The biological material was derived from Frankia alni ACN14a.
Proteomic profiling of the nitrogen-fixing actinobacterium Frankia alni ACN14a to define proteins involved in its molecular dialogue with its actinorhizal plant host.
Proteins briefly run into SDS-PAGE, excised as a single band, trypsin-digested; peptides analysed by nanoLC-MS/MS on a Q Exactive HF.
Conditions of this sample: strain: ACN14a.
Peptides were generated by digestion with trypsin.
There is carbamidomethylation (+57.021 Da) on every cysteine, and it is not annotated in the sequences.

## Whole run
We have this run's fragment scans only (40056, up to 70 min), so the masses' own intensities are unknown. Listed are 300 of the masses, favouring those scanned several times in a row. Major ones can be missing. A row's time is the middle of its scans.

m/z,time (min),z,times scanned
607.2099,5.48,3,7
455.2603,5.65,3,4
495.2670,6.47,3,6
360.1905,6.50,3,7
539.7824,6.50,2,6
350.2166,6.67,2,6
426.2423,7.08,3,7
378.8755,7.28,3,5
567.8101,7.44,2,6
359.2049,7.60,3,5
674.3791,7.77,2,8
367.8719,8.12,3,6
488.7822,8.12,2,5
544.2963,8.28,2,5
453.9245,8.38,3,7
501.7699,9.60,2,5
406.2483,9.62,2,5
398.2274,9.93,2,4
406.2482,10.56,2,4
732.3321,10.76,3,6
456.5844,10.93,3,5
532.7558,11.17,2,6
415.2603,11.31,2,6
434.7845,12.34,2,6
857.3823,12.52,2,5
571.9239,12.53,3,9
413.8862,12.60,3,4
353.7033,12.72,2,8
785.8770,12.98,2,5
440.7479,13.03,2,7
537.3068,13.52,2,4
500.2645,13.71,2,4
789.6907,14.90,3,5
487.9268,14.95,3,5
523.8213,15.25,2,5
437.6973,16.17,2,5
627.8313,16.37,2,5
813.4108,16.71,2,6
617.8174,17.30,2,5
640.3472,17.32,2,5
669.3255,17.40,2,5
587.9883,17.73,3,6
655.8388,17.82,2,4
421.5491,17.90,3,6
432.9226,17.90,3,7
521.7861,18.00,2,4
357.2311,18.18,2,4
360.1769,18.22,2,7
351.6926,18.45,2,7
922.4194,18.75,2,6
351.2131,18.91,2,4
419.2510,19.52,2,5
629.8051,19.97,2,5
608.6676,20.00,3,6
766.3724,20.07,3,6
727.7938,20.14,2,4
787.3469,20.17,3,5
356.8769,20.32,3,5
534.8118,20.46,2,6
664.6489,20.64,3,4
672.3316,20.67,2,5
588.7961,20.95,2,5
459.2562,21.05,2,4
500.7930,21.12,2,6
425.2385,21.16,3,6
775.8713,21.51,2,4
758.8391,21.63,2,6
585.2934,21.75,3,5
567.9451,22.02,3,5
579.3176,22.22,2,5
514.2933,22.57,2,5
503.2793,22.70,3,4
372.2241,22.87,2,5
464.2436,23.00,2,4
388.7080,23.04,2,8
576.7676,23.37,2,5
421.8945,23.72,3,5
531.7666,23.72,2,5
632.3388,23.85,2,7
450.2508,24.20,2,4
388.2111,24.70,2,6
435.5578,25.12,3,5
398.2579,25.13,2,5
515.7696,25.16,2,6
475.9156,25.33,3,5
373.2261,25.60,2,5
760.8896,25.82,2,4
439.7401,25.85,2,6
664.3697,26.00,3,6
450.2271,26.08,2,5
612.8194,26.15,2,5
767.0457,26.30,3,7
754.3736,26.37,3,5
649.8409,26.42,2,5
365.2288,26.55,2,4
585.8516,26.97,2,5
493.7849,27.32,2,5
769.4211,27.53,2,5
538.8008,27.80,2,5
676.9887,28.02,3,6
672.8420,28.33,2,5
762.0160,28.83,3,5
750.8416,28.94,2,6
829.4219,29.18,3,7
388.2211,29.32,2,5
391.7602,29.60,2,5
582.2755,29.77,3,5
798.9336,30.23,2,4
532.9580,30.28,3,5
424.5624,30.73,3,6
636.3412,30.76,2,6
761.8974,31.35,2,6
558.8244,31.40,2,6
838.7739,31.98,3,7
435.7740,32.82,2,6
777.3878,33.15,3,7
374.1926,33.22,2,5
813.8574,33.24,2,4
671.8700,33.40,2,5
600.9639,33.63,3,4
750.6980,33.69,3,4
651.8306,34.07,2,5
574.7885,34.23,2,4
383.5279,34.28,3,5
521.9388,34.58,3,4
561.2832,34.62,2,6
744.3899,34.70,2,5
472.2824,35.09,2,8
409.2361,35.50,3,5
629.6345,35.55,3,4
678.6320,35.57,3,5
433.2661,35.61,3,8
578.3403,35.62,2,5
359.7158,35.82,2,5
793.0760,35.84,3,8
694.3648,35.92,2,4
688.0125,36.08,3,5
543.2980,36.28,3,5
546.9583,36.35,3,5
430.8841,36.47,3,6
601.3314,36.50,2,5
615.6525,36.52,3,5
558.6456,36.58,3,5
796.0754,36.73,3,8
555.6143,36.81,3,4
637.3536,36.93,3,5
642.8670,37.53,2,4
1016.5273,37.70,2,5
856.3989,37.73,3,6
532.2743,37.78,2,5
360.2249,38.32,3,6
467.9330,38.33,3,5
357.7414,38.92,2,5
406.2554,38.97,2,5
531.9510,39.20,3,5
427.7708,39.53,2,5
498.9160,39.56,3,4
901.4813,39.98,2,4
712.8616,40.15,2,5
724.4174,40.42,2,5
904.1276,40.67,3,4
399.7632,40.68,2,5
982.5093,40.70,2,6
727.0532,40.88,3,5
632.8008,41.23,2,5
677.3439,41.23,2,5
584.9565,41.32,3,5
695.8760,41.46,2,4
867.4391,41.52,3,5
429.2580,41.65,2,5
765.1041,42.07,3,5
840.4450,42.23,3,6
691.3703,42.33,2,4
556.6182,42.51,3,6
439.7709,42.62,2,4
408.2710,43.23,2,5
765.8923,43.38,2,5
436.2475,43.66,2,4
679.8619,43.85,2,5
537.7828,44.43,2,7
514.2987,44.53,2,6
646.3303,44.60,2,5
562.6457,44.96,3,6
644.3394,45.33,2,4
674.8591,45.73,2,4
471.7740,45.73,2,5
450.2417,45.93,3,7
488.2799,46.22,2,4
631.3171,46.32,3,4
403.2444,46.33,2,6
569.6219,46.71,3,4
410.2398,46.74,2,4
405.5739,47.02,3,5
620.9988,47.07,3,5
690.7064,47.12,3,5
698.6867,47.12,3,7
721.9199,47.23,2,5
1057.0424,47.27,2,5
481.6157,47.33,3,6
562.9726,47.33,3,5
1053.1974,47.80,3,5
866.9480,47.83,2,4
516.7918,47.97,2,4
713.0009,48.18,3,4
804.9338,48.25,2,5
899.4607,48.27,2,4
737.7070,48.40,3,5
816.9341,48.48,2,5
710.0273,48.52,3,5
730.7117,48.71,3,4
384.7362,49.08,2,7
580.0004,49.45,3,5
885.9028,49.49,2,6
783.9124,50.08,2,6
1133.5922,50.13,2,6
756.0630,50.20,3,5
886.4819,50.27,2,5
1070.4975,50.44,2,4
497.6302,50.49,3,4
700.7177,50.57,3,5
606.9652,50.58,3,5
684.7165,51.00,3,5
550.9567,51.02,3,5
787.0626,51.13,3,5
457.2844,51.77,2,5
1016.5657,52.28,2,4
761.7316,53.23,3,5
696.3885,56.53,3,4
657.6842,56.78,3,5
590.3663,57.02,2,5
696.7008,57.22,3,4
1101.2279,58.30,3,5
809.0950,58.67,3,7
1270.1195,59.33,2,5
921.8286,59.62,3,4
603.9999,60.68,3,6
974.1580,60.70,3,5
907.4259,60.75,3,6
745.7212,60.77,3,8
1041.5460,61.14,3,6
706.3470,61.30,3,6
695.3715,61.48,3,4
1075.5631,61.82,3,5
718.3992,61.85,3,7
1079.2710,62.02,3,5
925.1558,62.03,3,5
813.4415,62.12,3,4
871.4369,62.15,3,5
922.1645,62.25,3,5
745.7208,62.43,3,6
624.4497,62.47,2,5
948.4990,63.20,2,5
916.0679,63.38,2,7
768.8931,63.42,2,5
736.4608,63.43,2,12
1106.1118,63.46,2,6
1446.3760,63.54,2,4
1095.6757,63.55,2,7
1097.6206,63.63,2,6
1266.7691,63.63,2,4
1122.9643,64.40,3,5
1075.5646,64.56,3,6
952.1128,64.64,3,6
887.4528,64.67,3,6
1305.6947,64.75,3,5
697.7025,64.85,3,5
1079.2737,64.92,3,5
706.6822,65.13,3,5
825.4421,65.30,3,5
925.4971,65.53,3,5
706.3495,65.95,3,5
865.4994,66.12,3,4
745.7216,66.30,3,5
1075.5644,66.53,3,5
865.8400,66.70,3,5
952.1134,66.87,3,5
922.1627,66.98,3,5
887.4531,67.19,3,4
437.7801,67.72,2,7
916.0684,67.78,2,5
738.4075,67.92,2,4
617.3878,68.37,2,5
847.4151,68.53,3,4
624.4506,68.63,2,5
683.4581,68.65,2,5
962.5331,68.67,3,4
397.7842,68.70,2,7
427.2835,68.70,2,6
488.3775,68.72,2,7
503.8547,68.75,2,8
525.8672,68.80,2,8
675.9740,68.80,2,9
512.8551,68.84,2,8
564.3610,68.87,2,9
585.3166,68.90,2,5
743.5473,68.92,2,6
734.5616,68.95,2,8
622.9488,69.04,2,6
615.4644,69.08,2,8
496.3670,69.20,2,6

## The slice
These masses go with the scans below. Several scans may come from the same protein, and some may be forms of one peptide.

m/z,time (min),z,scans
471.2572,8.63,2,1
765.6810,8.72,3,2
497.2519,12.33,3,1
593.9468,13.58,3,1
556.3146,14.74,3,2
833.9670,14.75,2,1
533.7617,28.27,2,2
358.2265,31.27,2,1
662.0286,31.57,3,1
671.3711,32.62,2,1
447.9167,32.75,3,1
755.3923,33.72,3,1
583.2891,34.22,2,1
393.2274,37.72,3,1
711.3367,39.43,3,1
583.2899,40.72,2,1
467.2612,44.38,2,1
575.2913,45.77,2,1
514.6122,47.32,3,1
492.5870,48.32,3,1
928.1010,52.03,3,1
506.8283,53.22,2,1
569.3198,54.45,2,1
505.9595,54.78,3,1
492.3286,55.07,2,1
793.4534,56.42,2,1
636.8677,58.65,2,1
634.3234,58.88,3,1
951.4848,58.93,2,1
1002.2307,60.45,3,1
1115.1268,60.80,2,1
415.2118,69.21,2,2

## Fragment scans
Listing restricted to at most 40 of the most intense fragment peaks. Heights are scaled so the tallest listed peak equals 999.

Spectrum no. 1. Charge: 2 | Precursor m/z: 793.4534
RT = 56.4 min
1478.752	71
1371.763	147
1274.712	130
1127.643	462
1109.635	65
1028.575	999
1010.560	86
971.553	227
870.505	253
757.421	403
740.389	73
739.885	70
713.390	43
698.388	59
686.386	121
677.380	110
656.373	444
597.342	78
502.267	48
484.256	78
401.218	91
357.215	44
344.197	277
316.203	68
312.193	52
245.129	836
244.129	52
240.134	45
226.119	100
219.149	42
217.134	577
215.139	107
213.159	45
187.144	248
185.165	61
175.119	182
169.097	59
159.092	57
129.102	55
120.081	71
Fragment matches:
y1 175.119
y6 656.373
y7 757.421
y8 870.505
y9 971.553
y10 1028.575
y11 1127.643
y12 1274.712
y13 1371.763
y13++ 686.386
b2 215.139
b3 312.193
y7-NH3 740.389
y10-H2O 1010.560
y11-H2O 1109.635
y13-H2O++ 677.380
b6-H2O 597.342
b7-H2O 698.388
a2 187.144
int(PA) 169.097
int(PF-CO) 217.134
int(PAA) 240.134
int(PF) 245.129
int(PFV) 344.197
int(PFVG) 401.218
int(PFVGT) 502.267
immonium F 120.081
Best match: TLPFVGTLTPAAIER
Reliability: secure
Alternative assignments: none found

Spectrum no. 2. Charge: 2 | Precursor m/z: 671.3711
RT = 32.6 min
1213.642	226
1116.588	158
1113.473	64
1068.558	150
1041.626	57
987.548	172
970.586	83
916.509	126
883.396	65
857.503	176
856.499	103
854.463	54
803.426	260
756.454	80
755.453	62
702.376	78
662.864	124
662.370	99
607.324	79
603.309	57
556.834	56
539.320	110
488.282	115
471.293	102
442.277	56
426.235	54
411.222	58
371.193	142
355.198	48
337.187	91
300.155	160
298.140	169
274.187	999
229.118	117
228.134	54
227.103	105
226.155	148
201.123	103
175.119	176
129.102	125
Fragment matches:
y1 175.119
y2 274.187
y4 488.282
y5 603.309
y6 702.376
y7 803.426
y8 916.509
y9 987.548
y10 1116.588
y11 1213.642
y11++ 607.324
b2 226.155
b3 355.198
b4 426.235
b5 539.320
b8 854.463
b10 1068.558
b3-H2O 337.187
prec-H2O++ 662.370
prec-NH3++ 662.864
int(TV) 201.123
int(PE) 227.103
int(PEA) 298.140
int(PEAI) 411.222
Best match: KPEAITVDVDVR
Reliability: secure
Alternative assignments: none found
Likely also present: DLAAITGQKPAVR, 2+, precursor 670.39. Ions: b2 229.118, b3 300.155, b4 371.193, y4 442.277, y7 755.453, y8 856.499

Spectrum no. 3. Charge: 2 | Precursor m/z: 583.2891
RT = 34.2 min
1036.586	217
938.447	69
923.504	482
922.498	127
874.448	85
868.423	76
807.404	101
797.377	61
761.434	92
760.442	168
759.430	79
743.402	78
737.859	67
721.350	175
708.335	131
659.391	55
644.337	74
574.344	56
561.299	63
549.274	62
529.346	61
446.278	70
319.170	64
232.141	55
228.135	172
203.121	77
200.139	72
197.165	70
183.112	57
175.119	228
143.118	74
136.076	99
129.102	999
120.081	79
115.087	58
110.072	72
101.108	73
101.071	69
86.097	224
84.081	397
Fragment matches:
y1 175.119
y5 561.299
y6 708.335
y7 807.404
y8 938.447
b3 228.135
y6-CH4SO 644.337
y7-CH4SO 743.402
y8-CH4SO 874.448
a2 101.071
a3 200.139
immonium L/I 86.097
Best match: GAVMVM[+15.9949]ADLSR
Reliability: secure
Alternative assignments: none found

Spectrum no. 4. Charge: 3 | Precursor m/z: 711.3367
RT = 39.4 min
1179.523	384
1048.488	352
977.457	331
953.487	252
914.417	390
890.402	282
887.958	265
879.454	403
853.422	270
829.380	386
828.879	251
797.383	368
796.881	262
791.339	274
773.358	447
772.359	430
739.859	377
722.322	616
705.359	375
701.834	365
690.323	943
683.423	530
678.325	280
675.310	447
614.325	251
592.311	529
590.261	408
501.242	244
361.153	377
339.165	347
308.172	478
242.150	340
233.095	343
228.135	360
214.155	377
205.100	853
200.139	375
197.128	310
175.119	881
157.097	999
Fragment matches:
y1 175.119
y5 501.242
y10 914.417
b4-H2O 339.165
Best match: VADAMAASAGGGSGLGGPAMGGPDR selected as M+2
Reliability: uncertain
Alternative assignments: none found

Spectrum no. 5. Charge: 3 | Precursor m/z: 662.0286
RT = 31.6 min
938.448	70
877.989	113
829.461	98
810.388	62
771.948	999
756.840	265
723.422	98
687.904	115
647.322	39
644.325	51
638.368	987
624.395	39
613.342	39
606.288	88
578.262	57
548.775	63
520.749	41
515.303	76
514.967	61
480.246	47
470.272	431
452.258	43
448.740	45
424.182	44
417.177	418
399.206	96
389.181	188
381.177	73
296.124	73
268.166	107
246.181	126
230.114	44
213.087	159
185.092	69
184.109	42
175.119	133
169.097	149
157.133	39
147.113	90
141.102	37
Fragment matches:
y1 175.119
y5 624.395
y14++ 638.368
y15++ 687.904
y16++ 723.422
y17++ 771.948
y18++ 829.461
y19++ 877.989
b3 230.114
b5-H2O 424.182
int(PA-CO) 141.102
int(PA) 169.097
int(PD-CO) 185.092
int(PD) 213.087
int(PAV) 268.166
int(PDPA) 381.177
int(PDPAV) 480.246
Best match: AGTPDPAVPAAAGAAAAPPVRR
Reliability: probable
Alternative assignments: none found

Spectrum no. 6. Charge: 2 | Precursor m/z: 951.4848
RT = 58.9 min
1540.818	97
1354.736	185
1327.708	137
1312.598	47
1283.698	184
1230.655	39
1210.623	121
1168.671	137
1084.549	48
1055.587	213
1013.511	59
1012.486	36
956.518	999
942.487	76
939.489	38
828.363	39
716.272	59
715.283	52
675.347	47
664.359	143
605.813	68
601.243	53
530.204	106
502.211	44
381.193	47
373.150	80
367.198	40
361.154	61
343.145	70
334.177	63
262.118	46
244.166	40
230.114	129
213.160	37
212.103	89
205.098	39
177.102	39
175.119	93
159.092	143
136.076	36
Fragment matches:
y1 175.119
y6 675.347
y9 956.518
y10 1055.587
y11 1168.671
y12 1283.698
y13 1354.736
y14 1540.818
b2 230.114
b3 361.154
y9-NH3 939.489
b2-H2O 212.103
b3-H2O 343.145
b4-NH3 530.204
b5-NH3 601.243
b6-H2O 715.283
b6-NH3 716.272
int(LV) 213.160
int(WAD) 373.150
immonium W 159.092
Best match: QTMWADLVPAIQAATER selected as M+1
Reliability: secure
Alternative assignments: none found

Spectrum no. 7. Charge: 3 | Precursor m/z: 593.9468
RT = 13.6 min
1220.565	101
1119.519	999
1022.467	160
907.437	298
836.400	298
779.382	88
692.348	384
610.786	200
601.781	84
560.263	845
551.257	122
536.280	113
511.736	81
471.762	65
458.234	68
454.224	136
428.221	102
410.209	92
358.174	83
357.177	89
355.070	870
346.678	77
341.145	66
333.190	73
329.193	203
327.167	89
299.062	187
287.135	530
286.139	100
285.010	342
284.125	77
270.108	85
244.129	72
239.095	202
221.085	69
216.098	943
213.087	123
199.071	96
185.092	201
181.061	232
Fragment matches:
y3 329.193
y4 458.234
y6 692.348
y6++ 346.678
y7 779.382
y8 836.400
y9 907.437
y9++ 454.224
y10 1022.467
y10++ 511.736
y11 1119.519
y12 1220.565
y12++ 610.786
b2 216.098
b3 287.135
b4 358.174
b6 560.263
y11-H2O++ 551.257
y12-H2O++ 601.781
b2-NH3 199.071
b3-NH3 270.108
b4-NH3 341.145
int(SP) 185.092
int(PD) 213.087
int(AAT) 244.129
int(PDA) 284.125
Best match: SQAATTTPDAGSPHEGPR
Reliability: secure
Alternative assignments: none found

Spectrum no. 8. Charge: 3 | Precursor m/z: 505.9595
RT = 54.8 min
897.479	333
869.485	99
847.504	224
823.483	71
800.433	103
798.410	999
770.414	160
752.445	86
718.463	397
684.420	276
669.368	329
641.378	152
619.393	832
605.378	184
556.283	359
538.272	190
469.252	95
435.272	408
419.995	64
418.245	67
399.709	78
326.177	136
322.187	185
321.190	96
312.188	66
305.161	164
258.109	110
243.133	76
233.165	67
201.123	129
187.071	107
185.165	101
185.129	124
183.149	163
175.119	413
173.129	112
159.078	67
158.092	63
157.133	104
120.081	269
Fragment matches:
y1 175.119
y2 322.187
y3 435.272
y5 619.393
y6 718.463
y7 847.504
b5 469.252
b6 556.283
b7 669.368
b8 798.410
b8++ 399.709
b9 897.479
y1-NH3 158.092
y2-NH3 305.161
y3-NH3 418.245
b6-H2O 538.272
a7 641.378
a8 770.414
a9 869.485
int(LA-CO) 157.133
int(AS) 159.078
int(SL-CO) 173.129
int(LA) 185.129
int(SL) 201.123
int(LE) 243.133
immonium F 120.081
Best match: SRGPASLEVLALFR
Reliability: secure
Alternative assignments: none found

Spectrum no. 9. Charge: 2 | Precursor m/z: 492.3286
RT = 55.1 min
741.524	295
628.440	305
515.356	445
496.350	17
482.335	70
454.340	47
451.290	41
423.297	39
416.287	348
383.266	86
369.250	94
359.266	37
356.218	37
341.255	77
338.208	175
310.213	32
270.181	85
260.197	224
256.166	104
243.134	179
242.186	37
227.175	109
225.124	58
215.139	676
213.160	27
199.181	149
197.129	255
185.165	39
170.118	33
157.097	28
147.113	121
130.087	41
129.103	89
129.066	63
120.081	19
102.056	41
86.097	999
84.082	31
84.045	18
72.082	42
Fragment matches:
y1 147.113
y2 260.197
y3 359.266
y4 416.287
y5 515.356
y6 628.440
y7 741.524
b2 243.134
b3 356.218
y1-H2O 129.103
y1-NH3 130.087
y2-H2O 242.186
y3-H2O 341.255
b2-H2O 225.124
b3-H2O 338.208
b4-H2O 451.290
a1 102.056
a2 215.139
int(VG) 157.097
int(LV-CO) 185.165
int(IL-CO) 199.181
int(LV) 213.160
int(IL) 227.175
int(VGV) 256.166
int(LVG) 270.181
int(LVGV) 369.250
int(LLVG) 383.266
immonium V 72.082
immonium E-H2O 84.045
immonium K-NH3 84.082
immonium L/I 86.097
Best match: EILLVGVLK
Reliability: secure
Alternative assignments: none found

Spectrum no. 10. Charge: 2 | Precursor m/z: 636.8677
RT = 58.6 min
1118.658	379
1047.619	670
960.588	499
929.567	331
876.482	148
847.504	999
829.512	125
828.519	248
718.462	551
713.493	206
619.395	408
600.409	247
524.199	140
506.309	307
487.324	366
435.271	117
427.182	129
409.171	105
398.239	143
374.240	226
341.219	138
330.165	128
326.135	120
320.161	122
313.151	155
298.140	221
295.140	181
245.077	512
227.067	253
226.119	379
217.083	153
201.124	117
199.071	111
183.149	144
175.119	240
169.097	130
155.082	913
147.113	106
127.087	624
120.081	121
Compared with scan 8, this peptide measures about 243.14 Da lighter. Shared peaks include scan 8's y1, y3, y5, y6 and y7. Shifted by that mass: that scan's b5 to 226.119 (b3 here), b6 to 313.151 (b4 here).
Fragment matches:
y1 175.119
y3 435.271
y4 506.309
y5 619.395
y6 718.462
y7 847.504
y8 960.588
y9 1047.619
y10 1118.658
b2 155.082
b3 226.119
b4 313.151
b4-H2O 295.140
a2 127.087
int(PA) 169.097
int(SL) 201.124
int(SLE) 330.165
immonium F 120.081
Best match: GPASLEVLALFR
Reliability: secure
Alternative assignments: none found

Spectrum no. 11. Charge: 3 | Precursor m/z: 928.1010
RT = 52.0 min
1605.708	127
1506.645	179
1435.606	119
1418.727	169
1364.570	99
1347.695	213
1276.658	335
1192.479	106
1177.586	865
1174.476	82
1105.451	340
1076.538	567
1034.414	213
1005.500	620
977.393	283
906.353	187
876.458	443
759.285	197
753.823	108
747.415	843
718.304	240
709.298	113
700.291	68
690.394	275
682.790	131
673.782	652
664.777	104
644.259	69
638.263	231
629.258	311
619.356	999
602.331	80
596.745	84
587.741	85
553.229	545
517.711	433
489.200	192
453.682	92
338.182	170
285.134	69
Fragment matches:
y2 338.182
y5 619.356
y6 690.394
y7 747.415
y8 876.458
y9 1005.500
y10 1076.538
y11 1177.586
y12 1276.658
y13 1347.695
y14 1418.727
b2 285.134
b6 644.259
b7 759.285
b8 906.353
b8++ 453.682
b9 977.393
b9++ 489.200
b10 1034.414
b10++ 517.711
b11 1105.451
b11++ 553.229
b12 1192.479
b12++ 596.745
b14 1364.570
b14++ 682.790
b15 1435.606
b15++ 718.304
b16 1506.645
b16++ 753.823
b17 1605.708
y5-NH3 602.331
b12-H2O 1174.476
b12-H2O++ 587.741
b13-H2O++ 638.263
b14-H2O++ 673.782
b15-H2O++ 709.298
Best match: HFCAGADFAGASTAAAVTAEEGAPALYR
Reliability: secure
Alternative assignments: none found

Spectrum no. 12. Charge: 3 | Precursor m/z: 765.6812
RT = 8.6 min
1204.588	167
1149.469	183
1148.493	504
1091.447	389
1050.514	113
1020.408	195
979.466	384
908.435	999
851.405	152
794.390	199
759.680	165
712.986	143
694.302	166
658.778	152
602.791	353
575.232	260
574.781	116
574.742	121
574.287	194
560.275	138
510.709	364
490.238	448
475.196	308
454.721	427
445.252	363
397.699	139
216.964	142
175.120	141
Fragment matches:
y1 175.120
y4 445.252
y5 560.275
y7 794.390
y7++ 397.699
y8 851.405
y9 908.435
y9++ 454.721
y10 979.466
y10++ 490.238
y11 1050.514
y12++ 574.287
y13 1204.588
y13++ 602.791
y23+++ 712.986
b10++ 475.196
b11 1020.408
b11++ 510.709
b12 1091.447
b13 1148.493
b13++ 574.742
b15++ 658.778
b16++ 694.302
prec-H2O+++ 759.680
Best match: SAAGSDHHDAAAGPAAGGPHDQAAR
Reliability: secure
Alternative assignments: none found

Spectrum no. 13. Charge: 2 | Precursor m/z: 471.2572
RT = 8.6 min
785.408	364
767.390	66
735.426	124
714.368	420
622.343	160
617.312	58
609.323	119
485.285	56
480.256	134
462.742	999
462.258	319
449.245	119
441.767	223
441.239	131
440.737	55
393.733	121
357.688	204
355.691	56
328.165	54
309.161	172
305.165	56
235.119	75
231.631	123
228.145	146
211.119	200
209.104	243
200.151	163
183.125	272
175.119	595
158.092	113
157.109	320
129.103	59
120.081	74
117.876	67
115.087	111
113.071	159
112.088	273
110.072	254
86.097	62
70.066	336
Fragment matches:
y1 175.119
y4 480.256
y5 617.312
y5++ 309.161
y6 714.368
y6++ 357.688
y7 785.408
b2 228.145
b4 462.258
b4++ 231.631
b5 609.323
b5++ 305.165
b6++ 355.691
b7 767.390
y1-H2O 157.109
y1-NH3 158.092
b2-NH3 211.119
a2 200.151
prec-NH3++ 462.742
int(PH) 235.119
immonium P 70.066
immonium H 110.072
immonium R-NH3 112.088
immonium F 120.081
Best match: RAPHFTGR
Reliability: secure
Alternative assignments: none found

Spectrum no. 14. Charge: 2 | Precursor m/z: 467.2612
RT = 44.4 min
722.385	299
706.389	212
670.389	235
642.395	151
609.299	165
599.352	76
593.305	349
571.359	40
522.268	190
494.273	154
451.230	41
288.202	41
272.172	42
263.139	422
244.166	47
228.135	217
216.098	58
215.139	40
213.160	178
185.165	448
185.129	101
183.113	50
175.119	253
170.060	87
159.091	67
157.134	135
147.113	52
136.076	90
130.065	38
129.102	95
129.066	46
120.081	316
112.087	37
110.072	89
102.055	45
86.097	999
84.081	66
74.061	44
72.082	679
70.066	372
Fragment matches:
y1 175.119
y3 451.230
y4 522.268
y5 593.305
y6 706.389
b2 129.066
b3 228.135
int(LA-CO) 157.134
int(LA) 185.129
int(VL-CO) 185.165
int(VL) 213.160
immonium V 72.082
immonium L/I 86.097
immonium E 102.055
immonium R-NH3 112.087
immonium F 120.081
Best match: AGVLAAFER
Reliability: secure
Alternative assignments: none found

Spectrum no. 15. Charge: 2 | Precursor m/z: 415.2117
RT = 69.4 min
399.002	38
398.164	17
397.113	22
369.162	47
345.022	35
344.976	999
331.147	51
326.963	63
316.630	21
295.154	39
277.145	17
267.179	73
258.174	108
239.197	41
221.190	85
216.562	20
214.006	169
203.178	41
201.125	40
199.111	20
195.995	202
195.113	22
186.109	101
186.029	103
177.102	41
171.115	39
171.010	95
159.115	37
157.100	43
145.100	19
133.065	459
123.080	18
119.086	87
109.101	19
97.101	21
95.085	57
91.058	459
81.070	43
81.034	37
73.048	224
Fragment matches: none made
Best match: not identified

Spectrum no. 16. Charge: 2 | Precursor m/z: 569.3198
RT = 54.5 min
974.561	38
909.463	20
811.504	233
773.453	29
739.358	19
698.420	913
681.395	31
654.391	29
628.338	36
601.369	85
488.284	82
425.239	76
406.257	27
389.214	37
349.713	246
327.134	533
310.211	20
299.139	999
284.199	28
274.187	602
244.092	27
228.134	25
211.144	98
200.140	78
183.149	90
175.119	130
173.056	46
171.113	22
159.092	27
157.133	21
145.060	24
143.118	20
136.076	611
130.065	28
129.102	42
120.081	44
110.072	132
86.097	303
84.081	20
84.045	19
Fragment matches:
y1 175.119
y2 274.187
y3 389.214
y4 488.284
y5 601.369
y6 698.420
y6++ 349.713
y7 811.504
y7++ 406.257
y8 974.561
b2 327.134
y6-NH3 681.395
a2 299.139
int(LP-CO) 183.149
int(LP) 211.144
int(PLV) 310.211
int(PLVD) 425.239
immonium L/I 86.097
immonium Y 136.076
Best match: YYLPLVDVR
Reliability: secure
Alternative assignments: none found

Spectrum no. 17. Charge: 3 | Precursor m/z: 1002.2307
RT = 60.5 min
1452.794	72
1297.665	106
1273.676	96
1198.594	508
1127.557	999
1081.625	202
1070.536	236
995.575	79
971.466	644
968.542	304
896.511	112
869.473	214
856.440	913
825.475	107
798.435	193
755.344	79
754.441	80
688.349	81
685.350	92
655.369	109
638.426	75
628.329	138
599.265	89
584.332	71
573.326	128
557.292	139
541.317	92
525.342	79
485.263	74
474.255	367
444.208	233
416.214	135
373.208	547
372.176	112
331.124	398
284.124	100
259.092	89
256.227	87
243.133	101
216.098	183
Fragment matches: none made
Best match: no reliable match

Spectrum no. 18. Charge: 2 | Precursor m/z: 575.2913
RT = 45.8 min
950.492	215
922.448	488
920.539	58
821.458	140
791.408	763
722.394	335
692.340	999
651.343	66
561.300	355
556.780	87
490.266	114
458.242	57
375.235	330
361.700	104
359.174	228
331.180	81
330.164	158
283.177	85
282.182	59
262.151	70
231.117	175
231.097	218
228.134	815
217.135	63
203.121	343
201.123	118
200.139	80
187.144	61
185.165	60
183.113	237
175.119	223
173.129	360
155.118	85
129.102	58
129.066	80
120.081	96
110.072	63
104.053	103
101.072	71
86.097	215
Compared with scan 3, this peptide measures about 16.00 Da lighter. Recurring here: that scan's b3, y1 and y5. Moved by the same mass: that scan's y6 to 692.340, y7 to 791.408, y8 to 922.448.
Fragment matches:
y1 175.119
y2 262.151
y3 375.235
y4 490.266
y5 561.300
y6 692.340
y7 791.408
y8 922.448
b2 129.066
b3 228.134
b4 359.174
b5 458.242
a2 101.072
a3 200.139
a4 331.180
int(LS-CO) 173.129
int(LS-H2O) 183.113
int(LS) 201.123
int(VM-CO) 203.121
int(VM) 231.117
immonium L/I 86.097
immonium M 104.053
Best match: GAVMVMADLSR
Reliability: secure
Alternative assignments: none found

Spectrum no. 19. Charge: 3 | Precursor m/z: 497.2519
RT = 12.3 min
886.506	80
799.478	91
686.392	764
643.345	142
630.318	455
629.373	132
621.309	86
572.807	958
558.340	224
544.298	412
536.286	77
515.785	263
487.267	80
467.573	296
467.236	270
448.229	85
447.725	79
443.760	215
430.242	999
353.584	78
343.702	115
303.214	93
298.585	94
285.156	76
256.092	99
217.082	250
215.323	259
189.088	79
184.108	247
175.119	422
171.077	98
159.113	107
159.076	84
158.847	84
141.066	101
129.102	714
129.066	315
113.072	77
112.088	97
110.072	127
Fragment matches:
y1 175.119
y4 430.242
y5 558.340
y6 629.373
y7 686.392
y7++ 343.702
y8 799.478
y9 886.506
y9++ 443.760
y11++ 515.785
y12++ 544.298
y13++ 572.807
y14++ 630.318
b2 129.066
y14-H2O++ 621.309
int(GT-H2O) 141.066
int(GT) 159.076
int(TD-CO) 189.088
int(TD) 217.082
immonium R-NH3 112.088
Best match: AGTDGGGSSLGAKPTGR selected as M+1
Reliability: secure
Alternative assignments: none found

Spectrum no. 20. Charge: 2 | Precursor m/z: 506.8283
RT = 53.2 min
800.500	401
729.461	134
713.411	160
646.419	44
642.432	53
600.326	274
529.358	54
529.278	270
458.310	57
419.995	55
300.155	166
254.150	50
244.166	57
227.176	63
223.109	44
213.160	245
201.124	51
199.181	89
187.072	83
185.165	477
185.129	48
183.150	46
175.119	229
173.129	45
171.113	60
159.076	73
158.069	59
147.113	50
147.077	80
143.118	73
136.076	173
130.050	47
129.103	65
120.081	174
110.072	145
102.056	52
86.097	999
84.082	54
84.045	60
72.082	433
Fragment matches:
y1 175.119
y4 458.310
y6 642.432
y7 729.461
y8 800.500
b2 213.160
a2 185.165
int(VA-CO) 143.118
int(AS) 159.076
int(VA) 171.113
int(SL-CO) 173.129
int(LA) 185.129
int(LL-CO) 199.181
int(SL) 201.124
int(LL) 227.176
immonium V 72.082
immonium L/I 86.097
Best match: LVASLALLGR
Reliability: secure
Alternative assignments: none found

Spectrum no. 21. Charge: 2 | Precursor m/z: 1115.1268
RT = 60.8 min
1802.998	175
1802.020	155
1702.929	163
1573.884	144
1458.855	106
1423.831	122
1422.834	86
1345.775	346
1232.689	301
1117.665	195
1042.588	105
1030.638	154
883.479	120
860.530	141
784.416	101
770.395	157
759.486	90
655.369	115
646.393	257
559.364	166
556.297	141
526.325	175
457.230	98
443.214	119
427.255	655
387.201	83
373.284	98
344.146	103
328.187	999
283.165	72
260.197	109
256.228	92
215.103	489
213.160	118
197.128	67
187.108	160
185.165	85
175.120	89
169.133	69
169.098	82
Fragment matches:
y2 260.197
y3 373.284
y4 559.364
y5 646.393
y6 759.486
y7 860.530
y9 1030.638
y10 1117.665
y11 1232.689
y12 1345.775
y13 1458.855
y14 1573.884
y15 1702.929
b2 215.103
b3 328.187
b4 427.255
b5 526.325
b6 655.369
b7 770.395
b8 883.479
a2 187.108
int(VL-CO) 185.165
int(VL) 213.160
int(VED) 344.146
int(LSW) 387.201
int(VVED) 443.214
int(VEDI) 457.230
Best match: DVLVVEDIIDSGLTLSWLLK selected as M+1
Reliability: secure
Alternative assignments: none found

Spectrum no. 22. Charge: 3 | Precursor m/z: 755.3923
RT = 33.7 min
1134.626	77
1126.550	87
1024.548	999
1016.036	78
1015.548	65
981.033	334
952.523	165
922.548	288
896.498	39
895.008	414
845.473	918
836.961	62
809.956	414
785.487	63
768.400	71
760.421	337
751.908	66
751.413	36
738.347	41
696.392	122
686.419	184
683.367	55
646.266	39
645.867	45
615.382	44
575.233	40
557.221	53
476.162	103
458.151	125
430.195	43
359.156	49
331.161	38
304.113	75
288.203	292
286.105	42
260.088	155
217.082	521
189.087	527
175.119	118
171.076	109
Fragment matches:
y1 175.119
y2 288.203
y5 615.382
y6 686.419
y7 785.487
y8 922.548
y10 1134.626
y11++ 645.867
y12++ 696.392
y13++ 760.421
y14++ 809.956
y15++ 845.473
y16++ 895.008
y17++ 952.523
y18++ 981.033
y19++ 1024.548
y19+++ 683.367
b2 217.082
b3 304.113
b5 476.162
b6 575.233
b7 646.266
y13-H2O++ 751.413
y13-NH3++ 751.908
y15-NH3++ 836.961
y19-H2O++ 1015.548
y19-NH3++ 1016.036
b3-H2O 286.105
b5-H2O 458.151
b6-H2O 557.221
a2 189.087
int(SGD) 260.088
int(SGDV) 359.156
Best match: SESGDVAVQTRPDHVAVVEIR
Reliability: secure
Alternative assignments: none found

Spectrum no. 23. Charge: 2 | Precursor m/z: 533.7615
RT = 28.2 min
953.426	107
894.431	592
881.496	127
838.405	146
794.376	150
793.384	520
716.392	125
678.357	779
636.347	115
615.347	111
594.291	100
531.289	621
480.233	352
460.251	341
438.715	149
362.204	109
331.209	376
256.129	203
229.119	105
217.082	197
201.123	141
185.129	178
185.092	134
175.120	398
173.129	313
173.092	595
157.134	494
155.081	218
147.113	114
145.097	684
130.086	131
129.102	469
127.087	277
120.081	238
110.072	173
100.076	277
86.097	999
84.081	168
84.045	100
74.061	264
Fragment matches:
y1 175.120
y3 331.209
y4 460.251
y5 531.289
y6 678.357
y7 793.384
y8 894.431
b2 173.092
y8-H2O++ 438.715
b2-H2O 155.081
b3-H2O 256.129
a2 145.097
int(TD) 217.082
immonium T 74.061
immonium E-H2O 84.045
immonium F 120.081
Best match: ATTDFAEGVR
Reliability: secure
Alternative assignments: none found

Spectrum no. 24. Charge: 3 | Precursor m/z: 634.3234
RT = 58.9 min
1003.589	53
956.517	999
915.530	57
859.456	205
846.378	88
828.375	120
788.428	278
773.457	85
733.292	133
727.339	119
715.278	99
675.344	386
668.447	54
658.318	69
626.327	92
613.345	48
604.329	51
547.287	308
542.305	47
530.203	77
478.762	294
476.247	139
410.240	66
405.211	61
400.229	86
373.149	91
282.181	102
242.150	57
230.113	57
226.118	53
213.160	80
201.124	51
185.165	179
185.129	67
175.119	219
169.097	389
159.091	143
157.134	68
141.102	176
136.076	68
Fragment matches:
y1 175.119
y3 405.211
y4 476.247
y5 547.287
y6 675.344
y7 788.428
y8 859.456
y9 956.517
y9++ 478.762
b2 230.113
b6 733.292
b7 846.378
y6-NH3 658.318
b4-NH3 530.203
b6-H2O 715.278
b7-H2O 828.375
int(PA-CO) 141.102
int(AI-CO) 157.134
int(PA) 169.097
int(AI) 185.129
int(LV-CO) 185.165
int(LV) 213.160
int(IQ) 242.150
int(PAI) 282.181
int(WAD) 373.149
int(PAIQ) 410.240
immonium W 159.091
Best match: QTMWADLVPAIQAATER
Reliability: secure
Alternative assignments: none found

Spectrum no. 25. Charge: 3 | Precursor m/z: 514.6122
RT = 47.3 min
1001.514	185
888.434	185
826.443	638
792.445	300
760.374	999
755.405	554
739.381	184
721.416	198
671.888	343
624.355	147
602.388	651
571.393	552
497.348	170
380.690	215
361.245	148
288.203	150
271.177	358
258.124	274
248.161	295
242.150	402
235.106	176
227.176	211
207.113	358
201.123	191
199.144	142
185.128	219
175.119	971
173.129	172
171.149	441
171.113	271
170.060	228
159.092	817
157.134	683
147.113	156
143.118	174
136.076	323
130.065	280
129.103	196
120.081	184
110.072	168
Fragment matches:
y1 175.119
y6 760.374
y6++ 380.690
y7 888.434
y8 1001.514
b2 185.128
a2 157.134
immonium H 110.072
immonium Y 136.076
immonium W 159.092
Best match: ALWAVLQPHTYSR
Reliability: probable
Alternative assignments: none found
Likely also present: VVIRDGDAIGALLTK, 3+, precursor 514.31. Ions: y1 147.113, b2 199.144, y2 248.161, y3 361.245, y6 602.388, b7 755.405, b8 826.443

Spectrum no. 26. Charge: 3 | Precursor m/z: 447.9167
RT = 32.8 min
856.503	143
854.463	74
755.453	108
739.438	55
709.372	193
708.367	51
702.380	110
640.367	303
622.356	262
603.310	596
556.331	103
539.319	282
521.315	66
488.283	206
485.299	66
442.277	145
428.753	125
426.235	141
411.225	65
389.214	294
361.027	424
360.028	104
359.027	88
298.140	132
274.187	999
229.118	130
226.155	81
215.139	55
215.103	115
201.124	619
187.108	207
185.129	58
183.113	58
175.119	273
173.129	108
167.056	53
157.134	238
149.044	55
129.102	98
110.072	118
Same neutral mass as scan 2, at another charge and at about the same time. Recurring here: that scan's b4, b5, b8, y1, y2, y4, y5 and y6.
Fragment matches:
y1 175.119
y2 274.187
y3 389.214
y4 488.283
y5 603.310
y6 702.380
b2 226.155
b4 426.235
b5 539.319
b6 640.367
b7 739.438
b8 854.463
b6-H2O 622.356
int(AI-CO) 157.134
int(TV-CO) 173.129
int(TV-H2O) 183.113
int(AI) 185.129
int(VD-CO) 187.108
int(TV) 201.124
int(VD) 215.103
int(IT) 215.139
int(PEA) 298.140
int(PEAI) 411.225
Best match: KPEAITVDVDVR
Reliability: secure
Alternative assignments: none found

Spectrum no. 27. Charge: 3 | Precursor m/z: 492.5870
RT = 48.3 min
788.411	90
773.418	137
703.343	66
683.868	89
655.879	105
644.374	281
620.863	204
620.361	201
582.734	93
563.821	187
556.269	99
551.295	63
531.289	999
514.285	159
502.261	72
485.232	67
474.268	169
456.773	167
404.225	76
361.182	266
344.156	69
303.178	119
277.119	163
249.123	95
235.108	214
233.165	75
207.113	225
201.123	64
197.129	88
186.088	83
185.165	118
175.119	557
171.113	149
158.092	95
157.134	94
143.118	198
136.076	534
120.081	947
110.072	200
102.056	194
Fragment matches:
y1 175.119
y3 361.182
y4 474.268
y5 531.289
y6 644.374
y7 773.418
b2 171.113
b5 485.232
b6 556.269
b7 703.343
y1-NH3 158.092
y3-NH3 344.156
a2 143.118
int(GQ) 186.088
int(FE-CO) 249.123
int(FE) 277.119
immonium E 102.056
immonium F 120.081
Best match: VAGQEAFEIGLADR
Reliability: secure
Alternative assignments: none found

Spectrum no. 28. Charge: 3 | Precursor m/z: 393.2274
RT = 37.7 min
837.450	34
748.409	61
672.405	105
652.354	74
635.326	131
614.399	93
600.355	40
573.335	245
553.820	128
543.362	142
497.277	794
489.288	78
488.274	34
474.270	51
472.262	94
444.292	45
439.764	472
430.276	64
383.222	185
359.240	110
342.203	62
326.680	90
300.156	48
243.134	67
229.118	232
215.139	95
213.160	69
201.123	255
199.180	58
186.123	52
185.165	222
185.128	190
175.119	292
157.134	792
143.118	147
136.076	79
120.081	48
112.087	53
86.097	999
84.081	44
Fragment matches:
y1 175.119
y4 489.288
y5 652.354
y5++ 326.680
y6++ 383.222
y7++ 439.764
y8++ 497.277
y9++ 553.820
b2 185.128
b3 300.156
y4-NH3 472.262
y5-NH3 635.326
y6-NH3 748.409
y8-H2O++ 488.274
a2 157.134
int(LD-CO) 201.123
int(LD) 229.118
int(LDL) 342.203
immonium L/I 86.097
immonium R-NH3 112.087
immonium Y 136.076
Best match: ALDLLYTGRR
Reliability: secure
Alternative assignments: none found

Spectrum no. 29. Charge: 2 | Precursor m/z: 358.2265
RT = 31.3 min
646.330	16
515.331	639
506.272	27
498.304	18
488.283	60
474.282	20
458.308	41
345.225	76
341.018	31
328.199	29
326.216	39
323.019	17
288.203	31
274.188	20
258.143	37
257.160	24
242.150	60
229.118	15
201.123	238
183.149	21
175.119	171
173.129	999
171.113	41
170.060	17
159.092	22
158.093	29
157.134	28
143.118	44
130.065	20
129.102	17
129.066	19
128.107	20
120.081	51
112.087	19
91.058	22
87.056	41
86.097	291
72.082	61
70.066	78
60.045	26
Fragment matches:
y1 175.119
y2 274.188
y3 345.225
y4 458.308
y5 515.331
b2 201.123
b3 258.143
y1-NH3 158.093
y2-NH3 257.160
y3-NH3 328.199
y5-NH3 498.304
a1 60.045
a2 173.129
int(LG-CO) 143.118
int(LG) 171.113
int(GLA) 242.150
immonium V 72.082
immonium L/I 86.097
immonium R-NH3 112.087
Best match: SLGLAVR
Reliability: secure
Alternative assignments: none found

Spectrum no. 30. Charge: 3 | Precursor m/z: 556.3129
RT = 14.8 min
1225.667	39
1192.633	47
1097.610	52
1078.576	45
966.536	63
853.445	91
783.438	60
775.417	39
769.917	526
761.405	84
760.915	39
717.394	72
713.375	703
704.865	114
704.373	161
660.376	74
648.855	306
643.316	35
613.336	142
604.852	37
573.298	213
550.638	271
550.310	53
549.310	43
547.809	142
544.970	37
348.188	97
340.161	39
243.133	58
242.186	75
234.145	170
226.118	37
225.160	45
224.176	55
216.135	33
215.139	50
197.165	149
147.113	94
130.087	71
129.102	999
Fragment matches:
y1 147.113
y2 234.145
y3 348.188
y5 573.298
y7 783.438
y10 1097.610
y10++ 549.310
y12 1225.667
y12++ 613.336
y13++ 648.855
y14++ 713.375
y15++ 769.917
b2 242.186
b13++ 660.376
b14++ 717.394
b15++ 760.915
y1-H2O 129.102
y1-NH3 130.087
y2-H2O 216.135
y14-H2O++ 704.373
y14-NH3++ 704.865
y15-NH3++ 761.405
b2-H2O 224.176
b2-NH3 225.160
prec-H2O+++ 550.310
prec-NH3+++ 550.638
int(LE-CO) 215.139
int(PQ) 226.118
int(LE) 243.133
int(PQN) 340.161
Best match: KLEAGASARPLPQNSK
Reliability: secure
Alternative assignments: none found

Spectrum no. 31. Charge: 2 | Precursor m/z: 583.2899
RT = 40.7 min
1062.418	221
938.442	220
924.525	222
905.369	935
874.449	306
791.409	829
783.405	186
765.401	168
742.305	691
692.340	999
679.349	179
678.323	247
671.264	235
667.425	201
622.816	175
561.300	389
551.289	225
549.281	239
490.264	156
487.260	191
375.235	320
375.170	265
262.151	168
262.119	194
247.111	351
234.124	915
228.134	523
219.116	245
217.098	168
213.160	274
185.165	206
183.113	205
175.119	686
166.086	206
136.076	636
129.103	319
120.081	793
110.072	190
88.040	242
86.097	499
Same precursor as scan 3, but 6 min later. A modification may sit on another residue here, which would move the fragments between the two sites. The peaks in common include scan 3's b3, y1, y5 and y8.
Fragment matches:
y1 175.119
y2 262.151
y3 375.235
y4 490.264
y5 561.300
y6 692.340
y7 791.409
y8 938.442
b3 228.134
b4 375.170
y8-CH4SO 874.449
prec-CH4SO++ 551.289
immonium L/I 86.097
immonium D 88.040
Best match: GAVM[+15.9949]VMADLSR
Reliability: secure
Alternative assignments: none found

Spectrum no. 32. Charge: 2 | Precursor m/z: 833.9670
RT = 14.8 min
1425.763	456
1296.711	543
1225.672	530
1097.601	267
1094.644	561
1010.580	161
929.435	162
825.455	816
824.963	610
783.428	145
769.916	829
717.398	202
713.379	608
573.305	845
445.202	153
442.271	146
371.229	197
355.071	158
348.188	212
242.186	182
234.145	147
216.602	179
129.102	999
Same neutral mass as scan 30, at another charge and at about the same time. Recurring here: scan 30's y2, y3, y5, y7, y10, y12, y14++ and y15++.
Fragment matches:
y2 234.145
y3 348.188
y5 573.305
y7 783.428
y9 1010.580
y10 1097.601
y12 1225.672
y13 1296.711
y14 1425.763
y14++ 713.379
y15++ 769.916
b2 242.186
b3 371.229
b4 442.271
b11 1094.644
b14++ 717.398
y1-H2O 129.102
prec-H2O++ 824.963
prec-NH3++ 825.455
Best match: KLEAGASARPLPQNSK
Reliability: secure
Alternative assignments: none found

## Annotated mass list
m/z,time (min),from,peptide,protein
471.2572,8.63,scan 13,RAPHFTGR,Short chain 3-hydroxyacyl-CoA dehydrogenase / enoyl-CoA hydratase (Q0RED0)
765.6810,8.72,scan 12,SAAGSDHHDAAAGPAAGGPHDQAAR,hpt
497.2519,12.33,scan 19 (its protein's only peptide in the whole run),AGTDGGGSSLGAKPTGR selected as M+1,Serine/threonine protein kinase G-protein beta WD-40 repeat (Q0RRB5) (rests on one peptide)
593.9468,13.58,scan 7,SQAATTTPDAGSPHEGPR,hpt
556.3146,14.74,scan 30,KLEAGASARPLPQNSK,htpX
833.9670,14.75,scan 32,KLEAGASARPLPQNSK,htpX
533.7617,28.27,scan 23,ATTDFAEGVR,Short chain 3-hydroxyacyl-CoA dehydrogenase / enoyl-CoA hydratase (Q0RED0)
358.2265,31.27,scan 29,SLGLAVR,murC
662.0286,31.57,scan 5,AGTPDPAVPAAAGAAAAPPVRR,murC
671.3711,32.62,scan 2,KPEAITVDVDVR,hpt
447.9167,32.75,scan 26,KPEAITVDVDVR,hpt
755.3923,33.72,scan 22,SESGDVAVQTRPDHVAVVEIR,Short chain 3-hydroxyacyl-CoA dehydrogenase / enoyl-CoA hydratase (Q0RED0)
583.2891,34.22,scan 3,GAVMVM[+15.9949]ADLSR,hpt
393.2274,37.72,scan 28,ALDLLYTGRR,Short chain 3-hydroxyacyl-CoA dehydrogenase / enoyl-CoA hydratase (Q0RED0)
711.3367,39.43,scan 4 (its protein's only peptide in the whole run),VADAMAASAGGGSGLGGPAMGGPDR selected as M+2 (uncertain),"Uncharacterized protein (Q0RNL9), if the peptide is right (rests on one peptide)"
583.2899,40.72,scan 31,GAVM[+15.9949]VMADLSR,hpt
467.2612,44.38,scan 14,AGVLAAFER,DUF2252 domain-containing protein (Q0REV8)
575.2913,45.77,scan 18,GAVMVMADLSR,hpt
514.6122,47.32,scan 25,ALWAVLQPHTYSR,murC
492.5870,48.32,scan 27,VAGQEAFEIGLADR,Short chain 3-hydroxyacyl-CoA dehydrogenase / enoyl-CoA hydratase (Q0RED0)
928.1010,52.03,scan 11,HFCAGADFAGASTAAAVTAEEGAPALYR,Short chain 3-hydroxyacyl-CoA dehydrogenase / enoyl-CoA hydratase (Q0RED0)
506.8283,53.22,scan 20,LVASLALLGR,DUF2252 domain-containing protein (Q0REV8)
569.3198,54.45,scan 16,YYLPLVDVR,DUF427 domain-containing protein (Q0RGJ2)
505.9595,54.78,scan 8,SRGPASLEVLALFR,hpt
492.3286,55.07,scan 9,EILLVGVLK,hpt
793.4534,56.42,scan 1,TLPFVGTLTPAAIER,hpt
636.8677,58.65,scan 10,GPASLEVLALFR,hpt
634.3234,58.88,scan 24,QTMWADLVPAIQAATER,Short chain 3-hydroxyacyl-CoA dehydrogenase / enoyl-CoA hydratase (Q0RED0)
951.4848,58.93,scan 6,QTMWADLVPAIQAATER selected as M+1,Short chain 3-hydroxyacyl-CoA dehydrogenase / enoyl-CoA hydratase (Q0RED0)
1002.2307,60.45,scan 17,no label,-
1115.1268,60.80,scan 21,DVLVVEDIIDSGLTLSWLLK selected as M+1,hpt
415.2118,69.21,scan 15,no label,-

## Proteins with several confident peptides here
- Scans 1, 2, 3, 7, 8, 9, 10, 12, 18, 21, 26 and 31: 9 peptides of tRNA(Ile)-lysidine synthase (hpt, Q0RBH6). These scans cover residues 4-28, 427-444, 481-500, 540-559, 563-588 and 612-626 of its 630 residues.
- Scans 5, 25 and 29: 3 peptides of UDP-N-acetylmuramate--L-alanine ligase (murC, Q0RNN9). These scans cover residues 93-99, 337-358 and 469-481 of its 588 residues.
- Scans 6, 11, 13, 22, 23, 24, 27 and 28: 7 peptides of Short chain 3-hydroxyacyl-CoA dehydrogenase / enoyl-CoA hydratase (FRAAL5547, Q0RED0). These scans cover residues 2-22, 61-88, 158-181, 212-228, 238-247 and 253-260 of its 260 residues.
- Scans 14 and 20: 2 peptides of DUF2252 domain-containing protein (FRAAL5363, Q0REV8). These scans cover residues 115-124 and 216-224 of its 437 residues.